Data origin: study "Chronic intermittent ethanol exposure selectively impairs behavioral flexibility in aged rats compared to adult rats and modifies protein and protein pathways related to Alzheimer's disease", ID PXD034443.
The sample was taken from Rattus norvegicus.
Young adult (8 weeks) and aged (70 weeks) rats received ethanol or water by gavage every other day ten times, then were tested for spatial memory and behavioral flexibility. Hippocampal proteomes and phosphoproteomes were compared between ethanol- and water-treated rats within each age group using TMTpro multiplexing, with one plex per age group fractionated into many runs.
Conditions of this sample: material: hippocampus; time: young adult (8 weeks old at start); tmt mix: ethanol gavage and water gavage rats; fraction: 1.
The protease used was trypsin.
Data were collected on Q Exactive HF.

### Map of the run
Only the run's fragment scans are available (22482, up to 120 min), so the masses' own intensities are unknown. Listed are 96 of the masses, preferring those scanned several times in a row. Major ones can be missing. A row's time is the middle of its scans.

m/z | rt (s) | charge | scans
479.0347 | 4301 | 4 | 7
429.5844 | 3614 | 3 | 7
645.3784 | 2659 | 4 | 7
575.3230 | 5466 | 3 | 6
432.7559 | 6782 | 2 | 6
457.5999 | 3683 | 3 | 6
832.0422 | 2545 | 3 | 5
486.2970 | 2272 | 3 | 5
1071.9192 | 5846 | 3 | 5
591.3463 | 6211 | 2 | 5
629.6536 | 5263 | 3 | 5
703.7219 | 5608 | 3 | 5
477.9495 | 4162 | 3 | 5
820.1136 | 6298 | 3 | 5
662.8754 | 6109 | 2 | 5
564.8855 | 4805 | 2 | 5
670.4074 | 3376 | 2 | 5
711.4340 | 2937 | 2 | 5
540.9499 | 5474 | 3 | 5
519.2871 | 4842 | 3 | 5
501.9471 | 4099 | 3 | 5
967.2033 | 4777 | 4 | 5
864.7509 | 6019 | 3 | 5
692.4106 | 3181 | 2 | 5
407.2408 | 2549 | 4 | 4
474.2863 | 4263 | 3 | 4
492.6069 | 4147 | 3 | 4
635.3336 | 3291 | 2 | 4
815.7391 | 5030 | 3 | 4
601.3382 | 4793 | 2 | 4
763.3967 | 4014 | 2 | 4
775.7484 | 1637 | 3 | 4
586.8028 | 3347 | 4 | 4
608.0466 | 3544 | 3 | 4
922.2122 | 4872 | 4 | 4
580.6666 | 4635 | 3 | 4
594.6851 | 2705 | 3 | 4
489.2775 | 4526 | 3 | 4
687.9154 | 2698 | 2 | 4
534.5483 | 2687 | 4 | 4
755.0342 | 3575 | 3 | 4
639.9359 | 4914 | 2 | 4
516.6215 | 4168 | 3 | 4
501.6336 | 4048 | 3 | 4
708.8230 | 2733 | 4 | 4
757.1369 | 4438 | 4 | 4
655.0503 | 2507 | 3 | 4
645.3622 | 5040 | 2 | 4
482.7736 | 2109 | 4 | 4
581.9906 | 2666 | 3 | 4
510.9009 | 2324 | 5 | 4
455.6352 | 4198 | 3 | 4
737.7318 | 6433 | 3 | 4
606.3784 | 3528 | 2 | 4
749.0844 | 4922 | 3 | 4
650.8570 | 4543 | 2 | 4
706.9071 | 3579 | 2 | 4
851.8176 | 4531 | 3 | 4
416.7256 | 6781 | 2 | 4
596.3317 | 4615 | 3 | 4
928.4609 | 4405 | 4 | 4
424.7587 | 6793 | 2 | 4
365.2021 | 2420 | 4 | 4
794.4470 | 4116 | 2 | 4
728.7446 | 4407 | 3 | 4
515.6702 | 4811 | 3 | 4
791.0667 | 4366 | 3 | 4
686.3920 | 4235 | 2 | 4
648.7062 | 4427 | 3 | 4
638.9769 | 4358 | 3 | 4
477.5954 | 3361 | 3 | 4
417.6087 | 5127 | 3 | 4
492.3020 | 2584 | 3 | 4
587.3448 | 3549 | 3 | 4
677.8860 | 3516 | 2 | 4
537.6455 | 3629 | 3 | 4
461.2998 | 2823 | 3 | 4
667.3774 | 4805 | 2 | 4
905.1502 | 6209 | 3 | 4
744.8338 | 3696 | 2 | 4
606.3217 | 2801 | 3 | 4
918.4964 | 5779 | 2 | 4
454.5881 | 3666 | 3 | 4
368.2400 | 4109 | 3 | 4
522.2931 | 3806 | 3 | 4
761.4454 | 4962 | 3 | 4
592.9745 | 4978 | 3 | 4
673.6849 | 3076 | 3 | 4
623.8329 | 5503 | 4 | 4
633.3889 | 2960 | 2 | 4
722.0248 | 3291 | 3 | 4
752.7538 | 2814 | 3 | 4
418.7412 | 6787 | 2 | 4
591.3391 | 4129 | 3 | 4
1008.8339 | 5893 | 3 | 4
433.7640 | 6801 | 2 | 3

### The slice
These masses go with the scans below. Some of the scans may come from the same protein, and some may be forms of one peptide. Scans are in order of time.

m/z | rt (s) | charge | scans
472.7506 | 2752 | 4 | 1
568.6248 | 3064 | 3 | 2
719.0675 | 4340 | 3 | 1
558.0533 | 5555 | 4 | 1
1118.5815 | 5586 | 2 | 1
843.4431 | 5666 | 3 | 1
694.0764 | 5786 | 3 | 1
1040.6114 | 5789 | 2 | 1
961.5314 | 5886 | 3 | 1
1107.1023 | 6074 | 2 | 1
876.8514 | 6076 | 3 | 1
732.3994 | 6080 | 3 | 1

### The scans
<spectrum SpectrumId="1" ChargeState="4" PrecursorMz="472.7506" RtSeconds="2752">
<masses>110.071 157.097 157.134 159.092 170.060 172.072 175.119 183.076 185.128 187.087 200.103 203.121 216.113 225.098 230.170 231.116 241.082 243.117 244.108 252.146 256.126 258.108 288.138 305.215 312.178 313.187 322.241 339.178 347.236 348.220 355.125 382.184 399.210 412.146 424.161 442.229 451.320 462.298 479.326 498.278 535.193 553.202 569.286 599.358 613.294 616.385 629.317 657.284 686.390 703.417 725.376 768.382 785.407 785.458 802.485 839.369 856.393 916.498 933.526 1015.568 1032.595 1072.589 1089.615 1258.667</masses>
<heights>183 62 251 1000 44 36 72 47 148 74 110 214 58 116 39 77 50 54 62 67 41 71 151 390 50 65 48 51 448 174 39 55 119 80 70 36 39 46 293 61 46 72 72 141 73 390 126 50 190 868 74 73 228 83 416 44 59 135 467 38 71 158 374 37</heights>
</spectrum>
Fragment annotation:
y1 +R: 175.119
y2 +H: 312.178
y3 +S: 399.210
y4 +V: 498.278
y5 +M: 629.317
y7 +GV: 785.407
y3-NH3: 382.184
y7-NH3: 768.382
GVM internal: 288.138
immonium H: 110.071
immonium W: 159.092
cleaved tag: 305.215
Proposed sequence: [TMTpro]-LAQENGWGVMVSHR
Probability correct: 0.90
Other contenders: none in contention

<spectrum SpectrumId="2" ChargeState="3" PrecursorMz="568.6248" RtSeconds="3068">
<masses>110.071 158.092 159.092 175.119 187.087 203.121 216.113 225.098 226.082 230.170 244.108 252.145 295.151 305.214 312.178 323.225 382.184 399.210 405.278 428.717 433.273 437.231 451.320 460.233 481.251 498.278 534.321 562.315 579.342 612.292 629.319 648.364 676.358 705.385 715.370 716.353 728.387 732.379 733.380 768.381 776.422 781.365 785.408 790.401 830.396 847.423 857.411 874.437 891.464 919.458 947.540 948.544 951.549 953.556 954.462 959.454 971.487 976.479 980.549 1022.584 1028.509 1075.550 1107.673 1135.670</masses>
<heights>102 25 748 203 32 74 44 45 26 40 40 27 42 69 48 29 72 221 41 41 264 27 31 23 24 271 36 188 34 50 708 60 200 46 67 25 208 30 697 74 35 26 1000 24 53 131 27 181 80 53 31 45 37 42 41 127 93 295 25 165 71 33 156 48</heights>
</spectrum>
Against scan 1, this peptide measures about 184.12 Da lighter. Recurring here: scan 1's y1, y2, y3, y4, y5 and y7.
Fragment annotation:
y1 +R: 175.119
y2 +H: 312.178
y3 +S: 399.210
y4 +V: 498.278
y5 +M: 629.319
y6 +V: 728.387
y7 +G: 785.408
y8 +W: 971.487
y9 +G: 1028.509
b1 +[TMTpro]-Q: 433.273
b2 +E: 562.315
b3 +N: 676.358
b4 +G: 733.380
b5 +W: 919.458
b6 +G: 976.479
b7 +V: 1075.550
y1-NH3: 158.092
y2-NH3: 295.151
y3-NH3: 382.184
y4-NH3: 481.251
y5-NH3: 612.292
y7-NH3: 768.381
y8-NH3: 954.462
b4-H2O: 715.370
b4-NH3: 716.353
b6-NH3: 959.454
a1: 405.278
a2: 534.321
a3: 648.364
a4: 705.385
a5: 891.464
GW-CO internal: 216.113
SH internal: 225.098
GW internal: 244.108
immonium H: 110.071
immonium W: 159.092
cleaved tag: 305.214
Proposed sequence: [TMTpro]-QENGWGVMVSHR
Probability correct: 0.99
Other contenders: none in contention

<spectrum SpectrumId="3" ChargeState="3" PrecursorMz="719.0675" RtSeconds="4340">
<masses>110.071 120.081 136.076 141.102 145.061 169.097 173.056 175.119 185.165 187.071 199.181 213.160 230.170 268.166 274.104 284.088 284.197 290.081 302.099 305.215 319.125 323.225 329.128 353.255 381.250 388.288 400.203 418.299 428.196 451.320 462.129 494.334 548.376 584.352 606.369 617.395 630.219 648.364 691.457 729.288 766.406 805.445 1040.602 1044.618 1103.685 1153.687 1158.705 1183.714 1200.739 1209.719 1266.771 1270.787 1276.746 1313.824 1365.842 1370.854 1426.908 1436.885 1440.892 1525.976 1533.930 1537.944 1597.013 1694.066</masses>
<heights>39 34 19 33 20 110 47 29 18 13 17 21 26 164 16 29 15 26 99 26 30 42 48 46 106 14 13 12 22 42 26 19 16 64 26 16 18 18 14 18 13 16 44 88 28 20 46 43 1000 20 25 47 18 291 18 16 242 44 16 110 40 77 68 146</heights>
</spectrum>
Fragment annotation:
y1 +R: 175.119
y5: 584.352
y7 +SK[TMTpro]: 1103.685
y8 +P: 1200.739
y9 +I: 1313.824
y10 +I: 1426.908
y11 +V: 1525.976
y12 +A: 1597.013
y13 +P: 1694.066
b2 +DG: 173.056
b3 +E: 302.099
b4 +C[Carbamidomethyl]: 462.129
b6 +PA: 630.219
b7 +V: 729.288
y8-NH3: 1183.714
b3-H2O: 284.088
a2: 145.061
a3: 274.104
PA-CO internal: 141.102
PA internal: 169.097
VI-CO internal: 185.165
GE internal: 187.071
VI internal: 213.160
PAV internal: 268.166
AVI internal: 284.197
EC[Carbamidomethyl] internal: 290.081
C[Carbamidomethyl]PA internal: 329.128
PAVI internal: 381.250
C[Carbamidomethyl]PAV internal: 428.196
PAVII internal: 494.334
PSK[TMTpro] internal: 617.395
cleaved tag: 305.215
Proposed sequence: DGEC[Carbamidomethyl]PAVIIPSK[TMTpro]PLAQR
Probability correct: 0.99
Other contenders: none in contention

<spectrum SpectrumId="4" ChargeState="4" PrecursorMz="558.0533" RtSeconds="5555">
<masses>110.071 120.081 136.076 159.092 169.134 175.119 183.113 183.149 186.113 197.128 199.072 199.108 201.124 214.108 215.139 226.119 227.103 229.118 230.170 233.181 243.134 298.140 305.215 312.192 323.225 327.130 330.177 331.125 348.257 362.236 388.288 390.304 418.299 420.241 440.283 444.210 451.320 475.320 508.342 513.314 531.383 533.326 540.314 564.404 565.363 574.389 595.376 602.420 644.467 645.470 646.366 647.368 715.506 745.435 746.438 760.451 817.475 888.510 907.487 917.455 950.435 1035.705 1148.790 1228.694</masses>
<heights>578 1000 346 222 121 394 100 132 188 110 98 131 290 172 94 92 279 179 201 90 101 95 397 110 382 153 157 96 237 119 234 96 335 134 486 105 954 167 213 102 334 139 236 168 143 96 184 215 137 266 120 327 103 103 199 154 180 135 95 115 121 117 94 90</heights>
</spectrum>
Fragment annotation:
y1 +K[TMTpro]: 451.320
y2 +N: 565.363
b1 +[TMTpro]-L: 418.299
b2 +D: 533.326
b3 +N: 647.368
b4 +L: 760.451
b5 +M[Oxidation]: 907.487
a1: 390.304
cleaved tag: 305.215
Proposed sequence: [TMTpro]-LDNLM[Oxidation]LELDGTENK[TMTpro]
Probability correct: 0.99
Other contenders: none in contention

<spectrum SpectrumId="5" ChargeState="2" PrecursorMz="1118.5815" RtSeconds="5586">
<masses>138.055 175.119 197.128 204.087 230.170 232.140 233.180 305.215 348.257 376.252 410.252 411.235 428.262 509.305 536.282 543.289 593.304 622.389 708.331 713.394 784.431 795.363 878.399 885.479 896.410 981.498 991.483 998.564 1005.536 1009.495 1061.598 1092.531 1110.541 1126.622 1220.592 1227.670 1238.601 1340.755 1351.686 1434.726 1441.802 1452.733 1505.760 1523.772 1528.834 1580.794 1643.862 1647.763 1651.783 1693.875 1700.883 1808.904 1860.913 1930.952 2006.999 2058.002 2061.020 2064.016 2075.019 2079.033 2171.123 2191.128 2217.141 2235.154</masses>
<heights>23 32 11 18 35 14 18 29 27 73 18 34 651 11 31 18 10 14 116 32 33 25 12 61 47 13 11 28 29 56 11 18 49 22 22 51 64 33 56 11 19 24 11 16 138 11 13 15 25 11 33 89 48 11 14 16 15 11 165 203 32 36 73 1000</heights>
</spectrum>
Fragment annotation:
y1 +R: 175.119
y2 +G: 232.140
y4 +PV: 428.262
y5 +D: 543.289
y7 +GL: 713.394
y8 +A: 784.431
y9 +T: 885.479
y10 +I: 998.564
y11 +Q: 1126.622
y12 +T: 1227.670
y13 +L: 1340.755
y14 +T: 1441.802
y15 +S: 1528.834
y16 +D: 1643.862
y17 +G: 1700.883
y18 +C[Carbamidomethyl]: 1860.913
b1 +[TMTpro]-A: 376.252
b2 +C[Carbamidomethyl]: 536.282
b3 +G: 593.304
b4 +D: 708.331
b5 +S: 795.363
b6 +T: 896.410
b7 +L: 1009.495
b8 +T: 1110.541
b9 +Q: 1238.601
b10 +I: 1351.686
b11 +T: 1452.733
b12 +A: 1523.772
b13 +G: 1580.794
b14 +L: 1693.875
b15 +D: 1808.904
y4-H2O: 410.252
y4-NH3: 411.235
b6-H2O: 878.399
b7-H2O: 991.483
b8-H2O: 1092.531
b9-H2O: 1220.592
b11-H2O: 1434.726
b12-H2O: 1505.760
a1: 348.257
a7: 981.498
PV internal: 197.128
cleaved tag: 305.215
Proposed sequence: [TMTpro]-AC[Carbamidomethyl]GDSTLTQITAGLDPVGR
Probability correct: 0.99
Other contenders: none in contention

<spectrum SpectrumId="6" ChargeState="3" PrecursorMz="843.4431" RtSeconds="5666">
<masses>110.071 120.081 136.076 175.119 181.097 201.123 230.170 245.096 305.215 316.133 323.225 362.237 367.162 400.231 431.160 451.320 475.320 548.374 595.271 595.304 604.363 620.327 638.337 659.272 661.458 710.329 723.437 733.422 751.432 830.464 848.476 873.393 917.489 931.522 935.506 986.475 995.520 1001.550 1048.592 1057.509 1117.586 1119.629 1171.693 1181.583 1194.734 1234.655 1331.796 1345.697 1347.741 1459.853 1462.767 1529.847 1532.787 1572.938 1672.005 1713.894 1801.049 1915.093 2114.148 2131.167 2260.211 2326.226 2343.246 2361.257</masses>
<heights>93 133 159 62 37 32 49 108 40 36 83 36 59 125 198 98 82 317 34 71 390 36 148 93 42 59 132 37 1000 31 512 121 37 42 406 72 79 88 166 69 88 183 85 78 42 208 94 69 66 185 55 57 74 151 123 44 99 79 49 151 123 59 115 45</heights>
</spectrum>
Fragment annotation:
y1 +R: 175.119
y3 +PQ: 400.231
y5 +HT: 638.337
y8 +SPI: 935.506
y9 +L: 1048.592
y10 +A: 1119.629
y11 +D: 1234.655
y12 +L: 1347.741
y13 +D: 1462.767
b1 +[TMTpro]-G: 362.237
b2 +I: 475.320
b3 +E: 604.363
b4 +F: 751.432
b6 +PM[Oxidation]: 995.520
b8 +AD: 1181.583
y5-H2O: 620.327
y8-H2O: 917.489
y16-CH4SO: 1713.894
b4-H2O: 733.422
b6-CH4SO: 931.522
b8-CH4SO: 1117.586
b10-CH4SO: 1345.697
a4: 723.437
LS internal: 201.123
PM[Oxidation] internal: 245.096
PM[Oxidation]A internal: 316.133
PM[Oxidation]AD internal: 431.160
PM[Oxidation]ADLD internal: 659.272
immonium H: 110.071
immonium F: 120.081
cleaved tag: 305.215
Proposed sequence: [TMTpro]-GIEFPM[Oxidation]ADLDALSPIHTPQR
Probability correct: 0.99
Other contenders: none in contention

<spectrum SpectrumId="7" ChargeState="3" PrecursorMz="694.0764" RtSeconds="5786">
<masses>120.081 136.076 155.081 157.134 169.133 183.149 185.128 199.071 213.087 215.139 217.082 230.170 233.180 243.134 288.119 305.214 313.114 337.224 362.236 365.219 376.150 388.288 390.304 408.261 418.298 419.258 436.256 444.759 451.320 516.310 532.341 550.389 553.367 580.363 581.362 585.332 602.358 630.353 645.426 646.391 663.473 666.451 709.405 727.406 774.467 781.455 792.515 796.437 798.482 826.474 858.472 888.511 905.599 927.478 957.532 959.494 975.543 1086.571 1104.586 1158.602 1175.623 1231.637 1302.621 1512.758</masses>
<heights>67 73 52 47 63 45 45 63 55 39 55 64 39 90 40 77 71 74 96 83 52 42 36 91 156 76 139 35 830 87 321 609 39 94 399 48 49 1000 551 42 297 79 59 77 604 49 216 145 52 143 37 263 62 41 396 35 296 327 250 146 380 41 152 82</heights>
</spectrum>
Fragment annotation:
y1 +K[TMTpro]: 451.320
y2 +V: 550.389
y3 +L: 663.473
y4 +E: 792.515
y5 +L: 905.599
b1 +[TMTpro]-N: 419.258
b2 +I: 532.341
b3 +L: 645.426
b4 +E: 774.467
b5 +N: 888.511
b6 +S: 975.543
b7 +E: 1104.586
b8 +A: 1175.623
b6-H2O: 957.532
b7-H2O: 1086.571
b8-NH3: 1158.602
AL-CO internal: 157.134
AL internal: 185.128
SE-H2O internal: 199.071
LE-CO internal: 215.139
SE internal: 217.082
LE internal: 243.134
SEA internal: 288.119
cleaved tag: 305.214
Proposed sequence: [TMTpro]-NILENSEALELVK[TMTpro]
Probability correct: 0.99
Other contenders: none in contention

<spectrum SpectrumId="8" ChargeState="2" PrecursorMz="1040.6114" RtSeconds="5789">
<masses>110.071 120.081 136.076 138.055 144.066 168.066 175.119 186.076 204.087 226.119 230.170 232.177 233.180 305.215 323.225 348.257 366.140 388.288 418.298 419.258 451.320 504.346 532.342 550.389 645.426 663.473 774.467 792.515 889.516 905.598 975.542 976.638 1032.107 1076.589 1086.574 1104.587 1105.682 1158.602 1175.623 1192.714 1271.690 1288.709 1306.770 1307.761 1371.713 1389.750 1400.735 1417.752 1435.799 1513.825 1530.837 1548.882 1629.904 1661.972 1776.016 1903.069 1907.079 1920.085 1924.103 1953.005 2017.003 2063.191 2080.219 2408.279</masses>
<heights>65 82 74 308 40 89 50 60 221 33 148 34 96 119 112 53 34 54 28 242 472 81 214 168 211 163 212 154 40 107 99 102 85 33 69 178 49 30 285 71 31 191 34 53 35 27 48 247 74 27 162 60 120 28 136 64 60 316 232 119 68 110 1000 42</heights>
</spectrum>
The same neutral mass as scan 7, in a different charge state and at about the same time. The peaks in common include scan 7's b6, b7, b8, y1, y2, y3, y4 and y5.
Fragment annotation:
y1 +K[TMTpro]: 451.320
y2 +V: 550.389
y3 +L: 663.473
y4 +E: 792.515
y5 +L: 905.598
y6 +A: 976.638
y7 +E: 1105.682
y8 +S: 1192.714
y10 +EN: 1435.799
y11 +L: 1548.882
y12 +I: 1661.972
b1 +[TMTpro]-N: 419.258
b2 +I: 532.342
b3 +L: 645.426
b4 +E: 774.467
b6 +NS: 975.542
b7 +E: 1104.587
b8 +A: 1175.623
b9 +L: 1288.709
b10 +E: 1417.752
b11 +L: 1530.837
b12 +V: 1629.904
b7-H2O: 1086.574
b8-NH3: 1158.602
b9-NH3: 1271.690
b10-NH3: 1400.735
a2: 504.346
a7: 1076.589
a10: 1389.750
prec-NH3++: 1032.107
prec: 2080.219
cleaved tag: 305.215
Proposed sequence: [TMTpro]-NILENSEALELVK[TMTpro]
Probability correct: 0.99
Other contenders: none in contention

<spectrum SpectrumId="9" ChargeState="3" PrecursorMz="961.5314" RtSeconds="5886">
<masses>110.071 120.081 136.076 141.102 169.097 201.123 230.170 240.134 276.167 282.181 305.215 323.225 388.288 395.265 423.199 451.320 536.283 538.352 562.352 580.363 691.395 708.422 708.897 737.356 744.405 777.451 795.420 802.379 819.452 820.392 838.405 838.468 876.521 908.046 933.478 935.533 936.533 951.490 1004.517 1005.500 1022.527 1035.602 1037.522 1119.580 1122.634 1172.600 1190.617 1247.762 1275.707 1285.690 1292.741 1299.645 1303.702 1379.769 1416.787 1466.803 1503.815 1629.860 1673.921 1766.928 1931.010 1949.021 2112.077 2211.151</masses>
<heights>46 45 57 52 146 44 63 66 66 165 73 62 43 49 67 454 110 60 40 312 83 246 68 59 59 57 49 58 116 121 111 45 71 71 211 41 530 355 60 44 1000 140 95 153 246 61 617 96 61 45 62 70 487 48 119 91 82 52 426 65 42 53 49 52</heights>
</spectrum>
Fragment annotation:
y1 +K[TMTpro]: 451.320
y2 +E: 580.363
y3 +Q: 708.422
y5 +VE: 936.533
y6 +V: 1035.602
y7 +S: 1122.634
y9 +GL: 1292.741
y10 +S: 1379.769
y11 +S: 1466.803
b4: 423.199
b5 +I: 536.283
b7 +NS: 737.356
b8 +T: 838.405
b9 +I: 951.490
b10 +A: 1022.527
b11 +P: 1119.580
b12 +A: 1190.617
b13 +L: 1303.702
b14 +I: 1416.787
b14++: 708.897
b15 +S: 1503.815
y2-H2O: 562.352
y3-NH3: 691.395
y4-H2O: 819.452
y9-NH3: 1275.707
y13-NH3++: 838.468
b8-H2O: 820.392
b9-H2O: 933.478
b10-H2O: 1004.517
b10-NH3: 1005.500
b12-H2O: 1172.600
b13-H2O: 1285.690
b17-H2O: 1629.860
AP-CO internal: 141.102
AP internal: 169.097
IS internal: 201.123
APA internal: 240.134
IAP internal: 282.181
PALI internal: 395.265
immonium H: 110.071
cleaved tag: 305.215
Proposed sequence: AVDHINSTIAPALISSGLSVVEQEK[TMTpro]
Probability correct: 0.99
Other contenders: none in contention

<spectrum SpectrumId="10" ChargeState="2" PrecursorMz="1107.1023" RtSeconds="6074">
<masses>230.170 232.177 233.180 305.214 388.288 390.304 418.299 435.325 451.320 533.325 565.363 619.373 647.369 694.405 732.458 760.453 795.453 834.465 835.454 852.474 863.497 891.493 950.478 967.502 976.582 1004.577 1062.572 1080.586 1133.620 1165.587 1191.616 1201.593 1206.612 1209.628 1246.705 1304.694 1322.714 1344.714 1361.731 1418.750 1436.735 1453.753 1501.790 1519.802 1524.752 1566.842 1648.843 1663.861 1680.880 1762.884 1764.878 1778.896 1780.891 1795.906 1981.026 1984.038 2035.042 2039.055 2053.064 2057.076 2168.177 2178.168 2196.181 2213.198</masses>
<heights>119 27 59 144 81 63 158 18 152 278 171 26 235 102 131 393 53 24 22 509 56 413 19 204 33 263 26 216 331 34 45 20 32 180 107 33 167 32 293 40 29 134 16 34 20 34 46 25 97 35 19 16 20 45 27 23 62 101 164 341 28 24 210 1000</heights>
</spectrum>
Relative to scan 4, this peptide measures about 15.99 Da lighter. Shared peaks include that scan's b1, b2, b3, b4, y1 and y2. Moved by the same mass: that scan's b5 to 891.493.
Fragment annotation:
y1 +K[TMTpro]: 451.320
y2 +N: 565.363
y3 +E: 694.405
y4 +T: 795.453
y5 +G: 852.474
y6 +D: 967.502
y7 +L: 1080.586
y8 +E: 1209.628
y9 +L: 1322.714
y10 +M: 1453.753
y11 +L: 1566.842
y12 +N: 1680.880
y13 +D: 1795.906
b1 +[TMTpro]-L: 418.299
b2 +D: 533.325
b3 +N: 647.369
b4 +L: 760.453
b5 +M: 891.493
b6 +L: 1004.577
b7 +E: 1133.620
b8 +L: 1246.705
b9 +D: 1361.731
b10 +G: 1418.750
b11 +T: 1519.802
b12 +E: 1648.843
b13 +N: 1762.884
y5-H2O: 834.465
y5-NH3: 835.454
y6-NH3: 950.478
y7-H2O: 1062.572
y8-H2O: 1191.616
y9-H2O: 1304.694
y10-NH3: 1436.735
y12-NH3: 1663.861
y13-NH3: 1778.896
b9-NH3: 1344.714
b11-H2O: 1501.790
a1: 390.304
a3: 619.373
a4: 732.458
a5: 863.497
a6: 976.582
prec: 2213.198
cleaved tag: 305.214
Proposed sequence: [TMTpro]-LDNLMLELDGTENK[TMTpro]
Probability correct: 0.99
Other contenders: none in contention

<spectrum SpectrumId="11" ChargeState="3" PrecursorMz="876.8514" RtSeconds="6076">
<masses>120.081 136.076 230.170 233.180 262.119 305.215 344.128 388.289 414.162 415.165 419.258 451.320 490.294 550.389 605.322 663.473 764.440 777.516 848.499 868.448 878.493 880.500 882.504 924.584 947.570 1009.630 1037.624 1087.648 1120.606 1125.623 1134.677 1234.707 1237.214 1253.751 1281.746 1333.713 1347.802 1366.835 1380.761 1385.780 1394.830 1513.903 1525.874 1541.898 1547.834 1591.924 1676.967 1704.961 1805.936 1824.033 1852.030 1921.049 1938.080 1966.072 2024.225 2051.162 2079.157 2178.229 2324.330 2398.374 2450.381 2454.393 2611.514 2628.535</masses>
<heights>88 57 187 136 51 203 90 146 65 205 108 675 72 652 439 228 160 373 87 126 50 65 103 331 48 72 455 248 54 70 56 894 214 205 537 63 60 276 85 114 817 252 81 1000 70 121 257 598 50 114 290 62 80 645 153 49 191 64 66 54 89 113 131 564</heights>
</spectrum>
Fragment annotation:
y1 +K[TMTpro]: 451.320
y2 +V: 550.389
y3 +I: 663.473
y4 +N: 777.516
y5 +F: 924.584
y6 +Y: 1087.648
y7 +F: 1234.707
y8 +L: 1347.802
y10 +PF: 1591.924
y11 +K[TMTpro]: 2024.225
b1 +[TMTpro]-N: 419.258
b2 +A: 490.294
b3 +D: 605.322
b4 +K[TMTpro]: 1037.624
b5 +P: 1134.677
b6 +F: 1281.746
b7 +L: 1394.830
b8 +F: 1541.898
b9 +Y: 1704.961
b10 +F: 1852.030
b11 +N: 1966.072
b12 +I: 2079.157
b13 +V: 2178.229
a4: 1009.630
a6: 1253.751
a7: 1366.835
a8: 1513.903
a9: 1676.967
a10: 1824.033
a11: 1938.080
a12: 2051.162
prec: 2628.535
FN internal: 262.119
immonium F: 120.081
immonium Y: 136.076
cleaved tag: 305.215
Proposed sequence: [TMTpro]-NADK[TMTpro]PFLFYFNIVK[TMTpro]
Probability correct: 0.99
Other contenders: none in contention

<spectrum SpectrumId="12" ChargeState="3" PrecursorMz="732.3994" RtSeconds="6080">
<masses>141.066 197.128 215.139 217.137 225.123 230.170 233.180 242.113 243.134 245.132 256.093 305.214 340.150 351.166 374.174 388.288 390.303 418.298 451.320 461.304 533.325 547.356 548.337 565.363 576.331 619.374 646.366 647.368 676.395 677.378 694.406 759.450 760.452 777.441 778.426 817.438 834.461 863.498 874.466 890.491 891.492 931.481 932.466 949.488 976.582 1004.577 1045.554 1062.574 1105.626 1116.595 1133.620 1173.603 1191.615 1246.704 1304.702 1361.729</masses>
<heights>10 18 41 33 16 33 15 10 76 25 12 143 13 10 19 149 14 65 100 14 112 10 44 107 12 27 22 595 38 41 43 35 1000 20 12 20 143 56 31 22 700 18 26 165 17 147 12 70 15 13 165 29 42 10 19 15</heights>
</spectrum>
Compared with scan 10, the neutral mass is about 18.01 Da lighter. Recurring here: that scan's b5, b6, b7, b8, b9, y1, y2 and y3. Shifted by that mass: that scan's y4 to 777.441, y5 to 834.461, y6 to 949.488, y7 to 1062.574, y8 to 1191.615.
Fragment annotation:
y1 +K[TMTpro]: 451.320
y2 +N: 565.363
y3 +E: 694.406
y4 +T[Dehydrated]: 777.441
y5 +G: 834.461
y6 +D: 949.488
y7 +L: 1062.574
y8 +E: 1191.615
y9 +L: 1304.702
b1 +[TMTpro]-L: 418.298
b2 +D: 533.325
b3 +N: 647.368
b4 +L: 760.452
b5 +M: 891.492
b6 +L: 1004.577
b7 +E: 1133.620
b8 +L: 1246.704
b9 +D: 1361.729
y2-H2O: 547.356
y2-NH3: 548.337
y3-H2O: 676.395
y3-NH3: 677.378
y5-NH3: 817.438
y6-H2O: 931.481
y6-NH3: 932.466
y7-NH3: 1045.554
y8-H2O: 1173.603
b5-NH3: 874.466
b7-NH3: 1116.595
a1: 390.303
a3: 619.374
a5: 863.498
a6: 976.582
a7: 1105.626
GT[Dehydrated] internal: 141.066
LE-CO internal: 215.139
LM-CO internal: 217.137
LE-H2O internal: 225.123
LE internal: 243.134
LM internal: 245.132
DGT[Dehydrated] internal: 256.093
MLE internal: 374.174
cleaved tag: 305.214
Proposed sequence: [TMTpro]-LDNLMLELDGT[Dehydrated]ENK[TMTpro]
Probability correct: 0.90
Other contenders: none in contention

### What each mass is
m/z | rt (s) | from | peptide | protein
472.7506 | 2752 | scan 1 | [TMTpro]-LAQENGWGVMVSHR | Eno2
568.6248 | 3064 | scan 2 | [TMTpro]-QENGWGVMVSHR | Eno2
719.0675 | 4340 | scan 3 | DGEC[Carbamidomethyl]PAVIIPSK[TMTpro]PLAQR | Slc44a2
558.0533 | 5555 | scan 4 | [TMTpro]-LDNLM[Oxidation]LELDGTENK[TMTpro] | Eno2
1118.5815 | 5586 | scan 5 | [TMTpro]-AC[Carbamidomethyl]GDSTLTQITAGLDPVGR | Gnb2
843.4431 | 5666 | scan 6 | [TMTpro]-GIEFPM[Oxidation]ADLDALSPIHTPQR | Tom1l2
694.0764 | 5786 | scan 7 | [TMTpro]-NILENSEALELVK[TMTpro] | Eno2
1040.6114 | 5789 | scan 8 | [TMTpro]-NILENSEALELVK[TMTpro] | Eno2
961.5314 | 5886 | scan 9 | AVDHINSTIAPALISSGLSVVEQEK[TMTpro] | Eno2
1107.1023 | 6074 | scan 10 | [TMTpro]-LDNLMLELDGTENK[TMTpro] | Eno2
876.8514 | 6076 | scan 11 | [TMTpro]-NADK[TMTpro]PFLFYFNIVK[TMTpro] | Slc44a2
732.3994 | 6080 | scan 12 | [TMTpro]-LDNLMLELDGT[Dehydrated]ENK[TMTpro] | Eno2

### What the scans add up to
- Scans 1, 2, 4, 7, 8, 9, 10 and 12: 5 peptides of Gamma-enolase (Eno2, P07323). These scans cover residues 65-103, 216-228 and 359-372 of its 434 residues.
- Scans 3 and 11: 2 peptides of Choline transporter-like protein (Slc44a2, A0A8I6G961). These scans cover residues 79-92 and 153-169 of its 709 residues.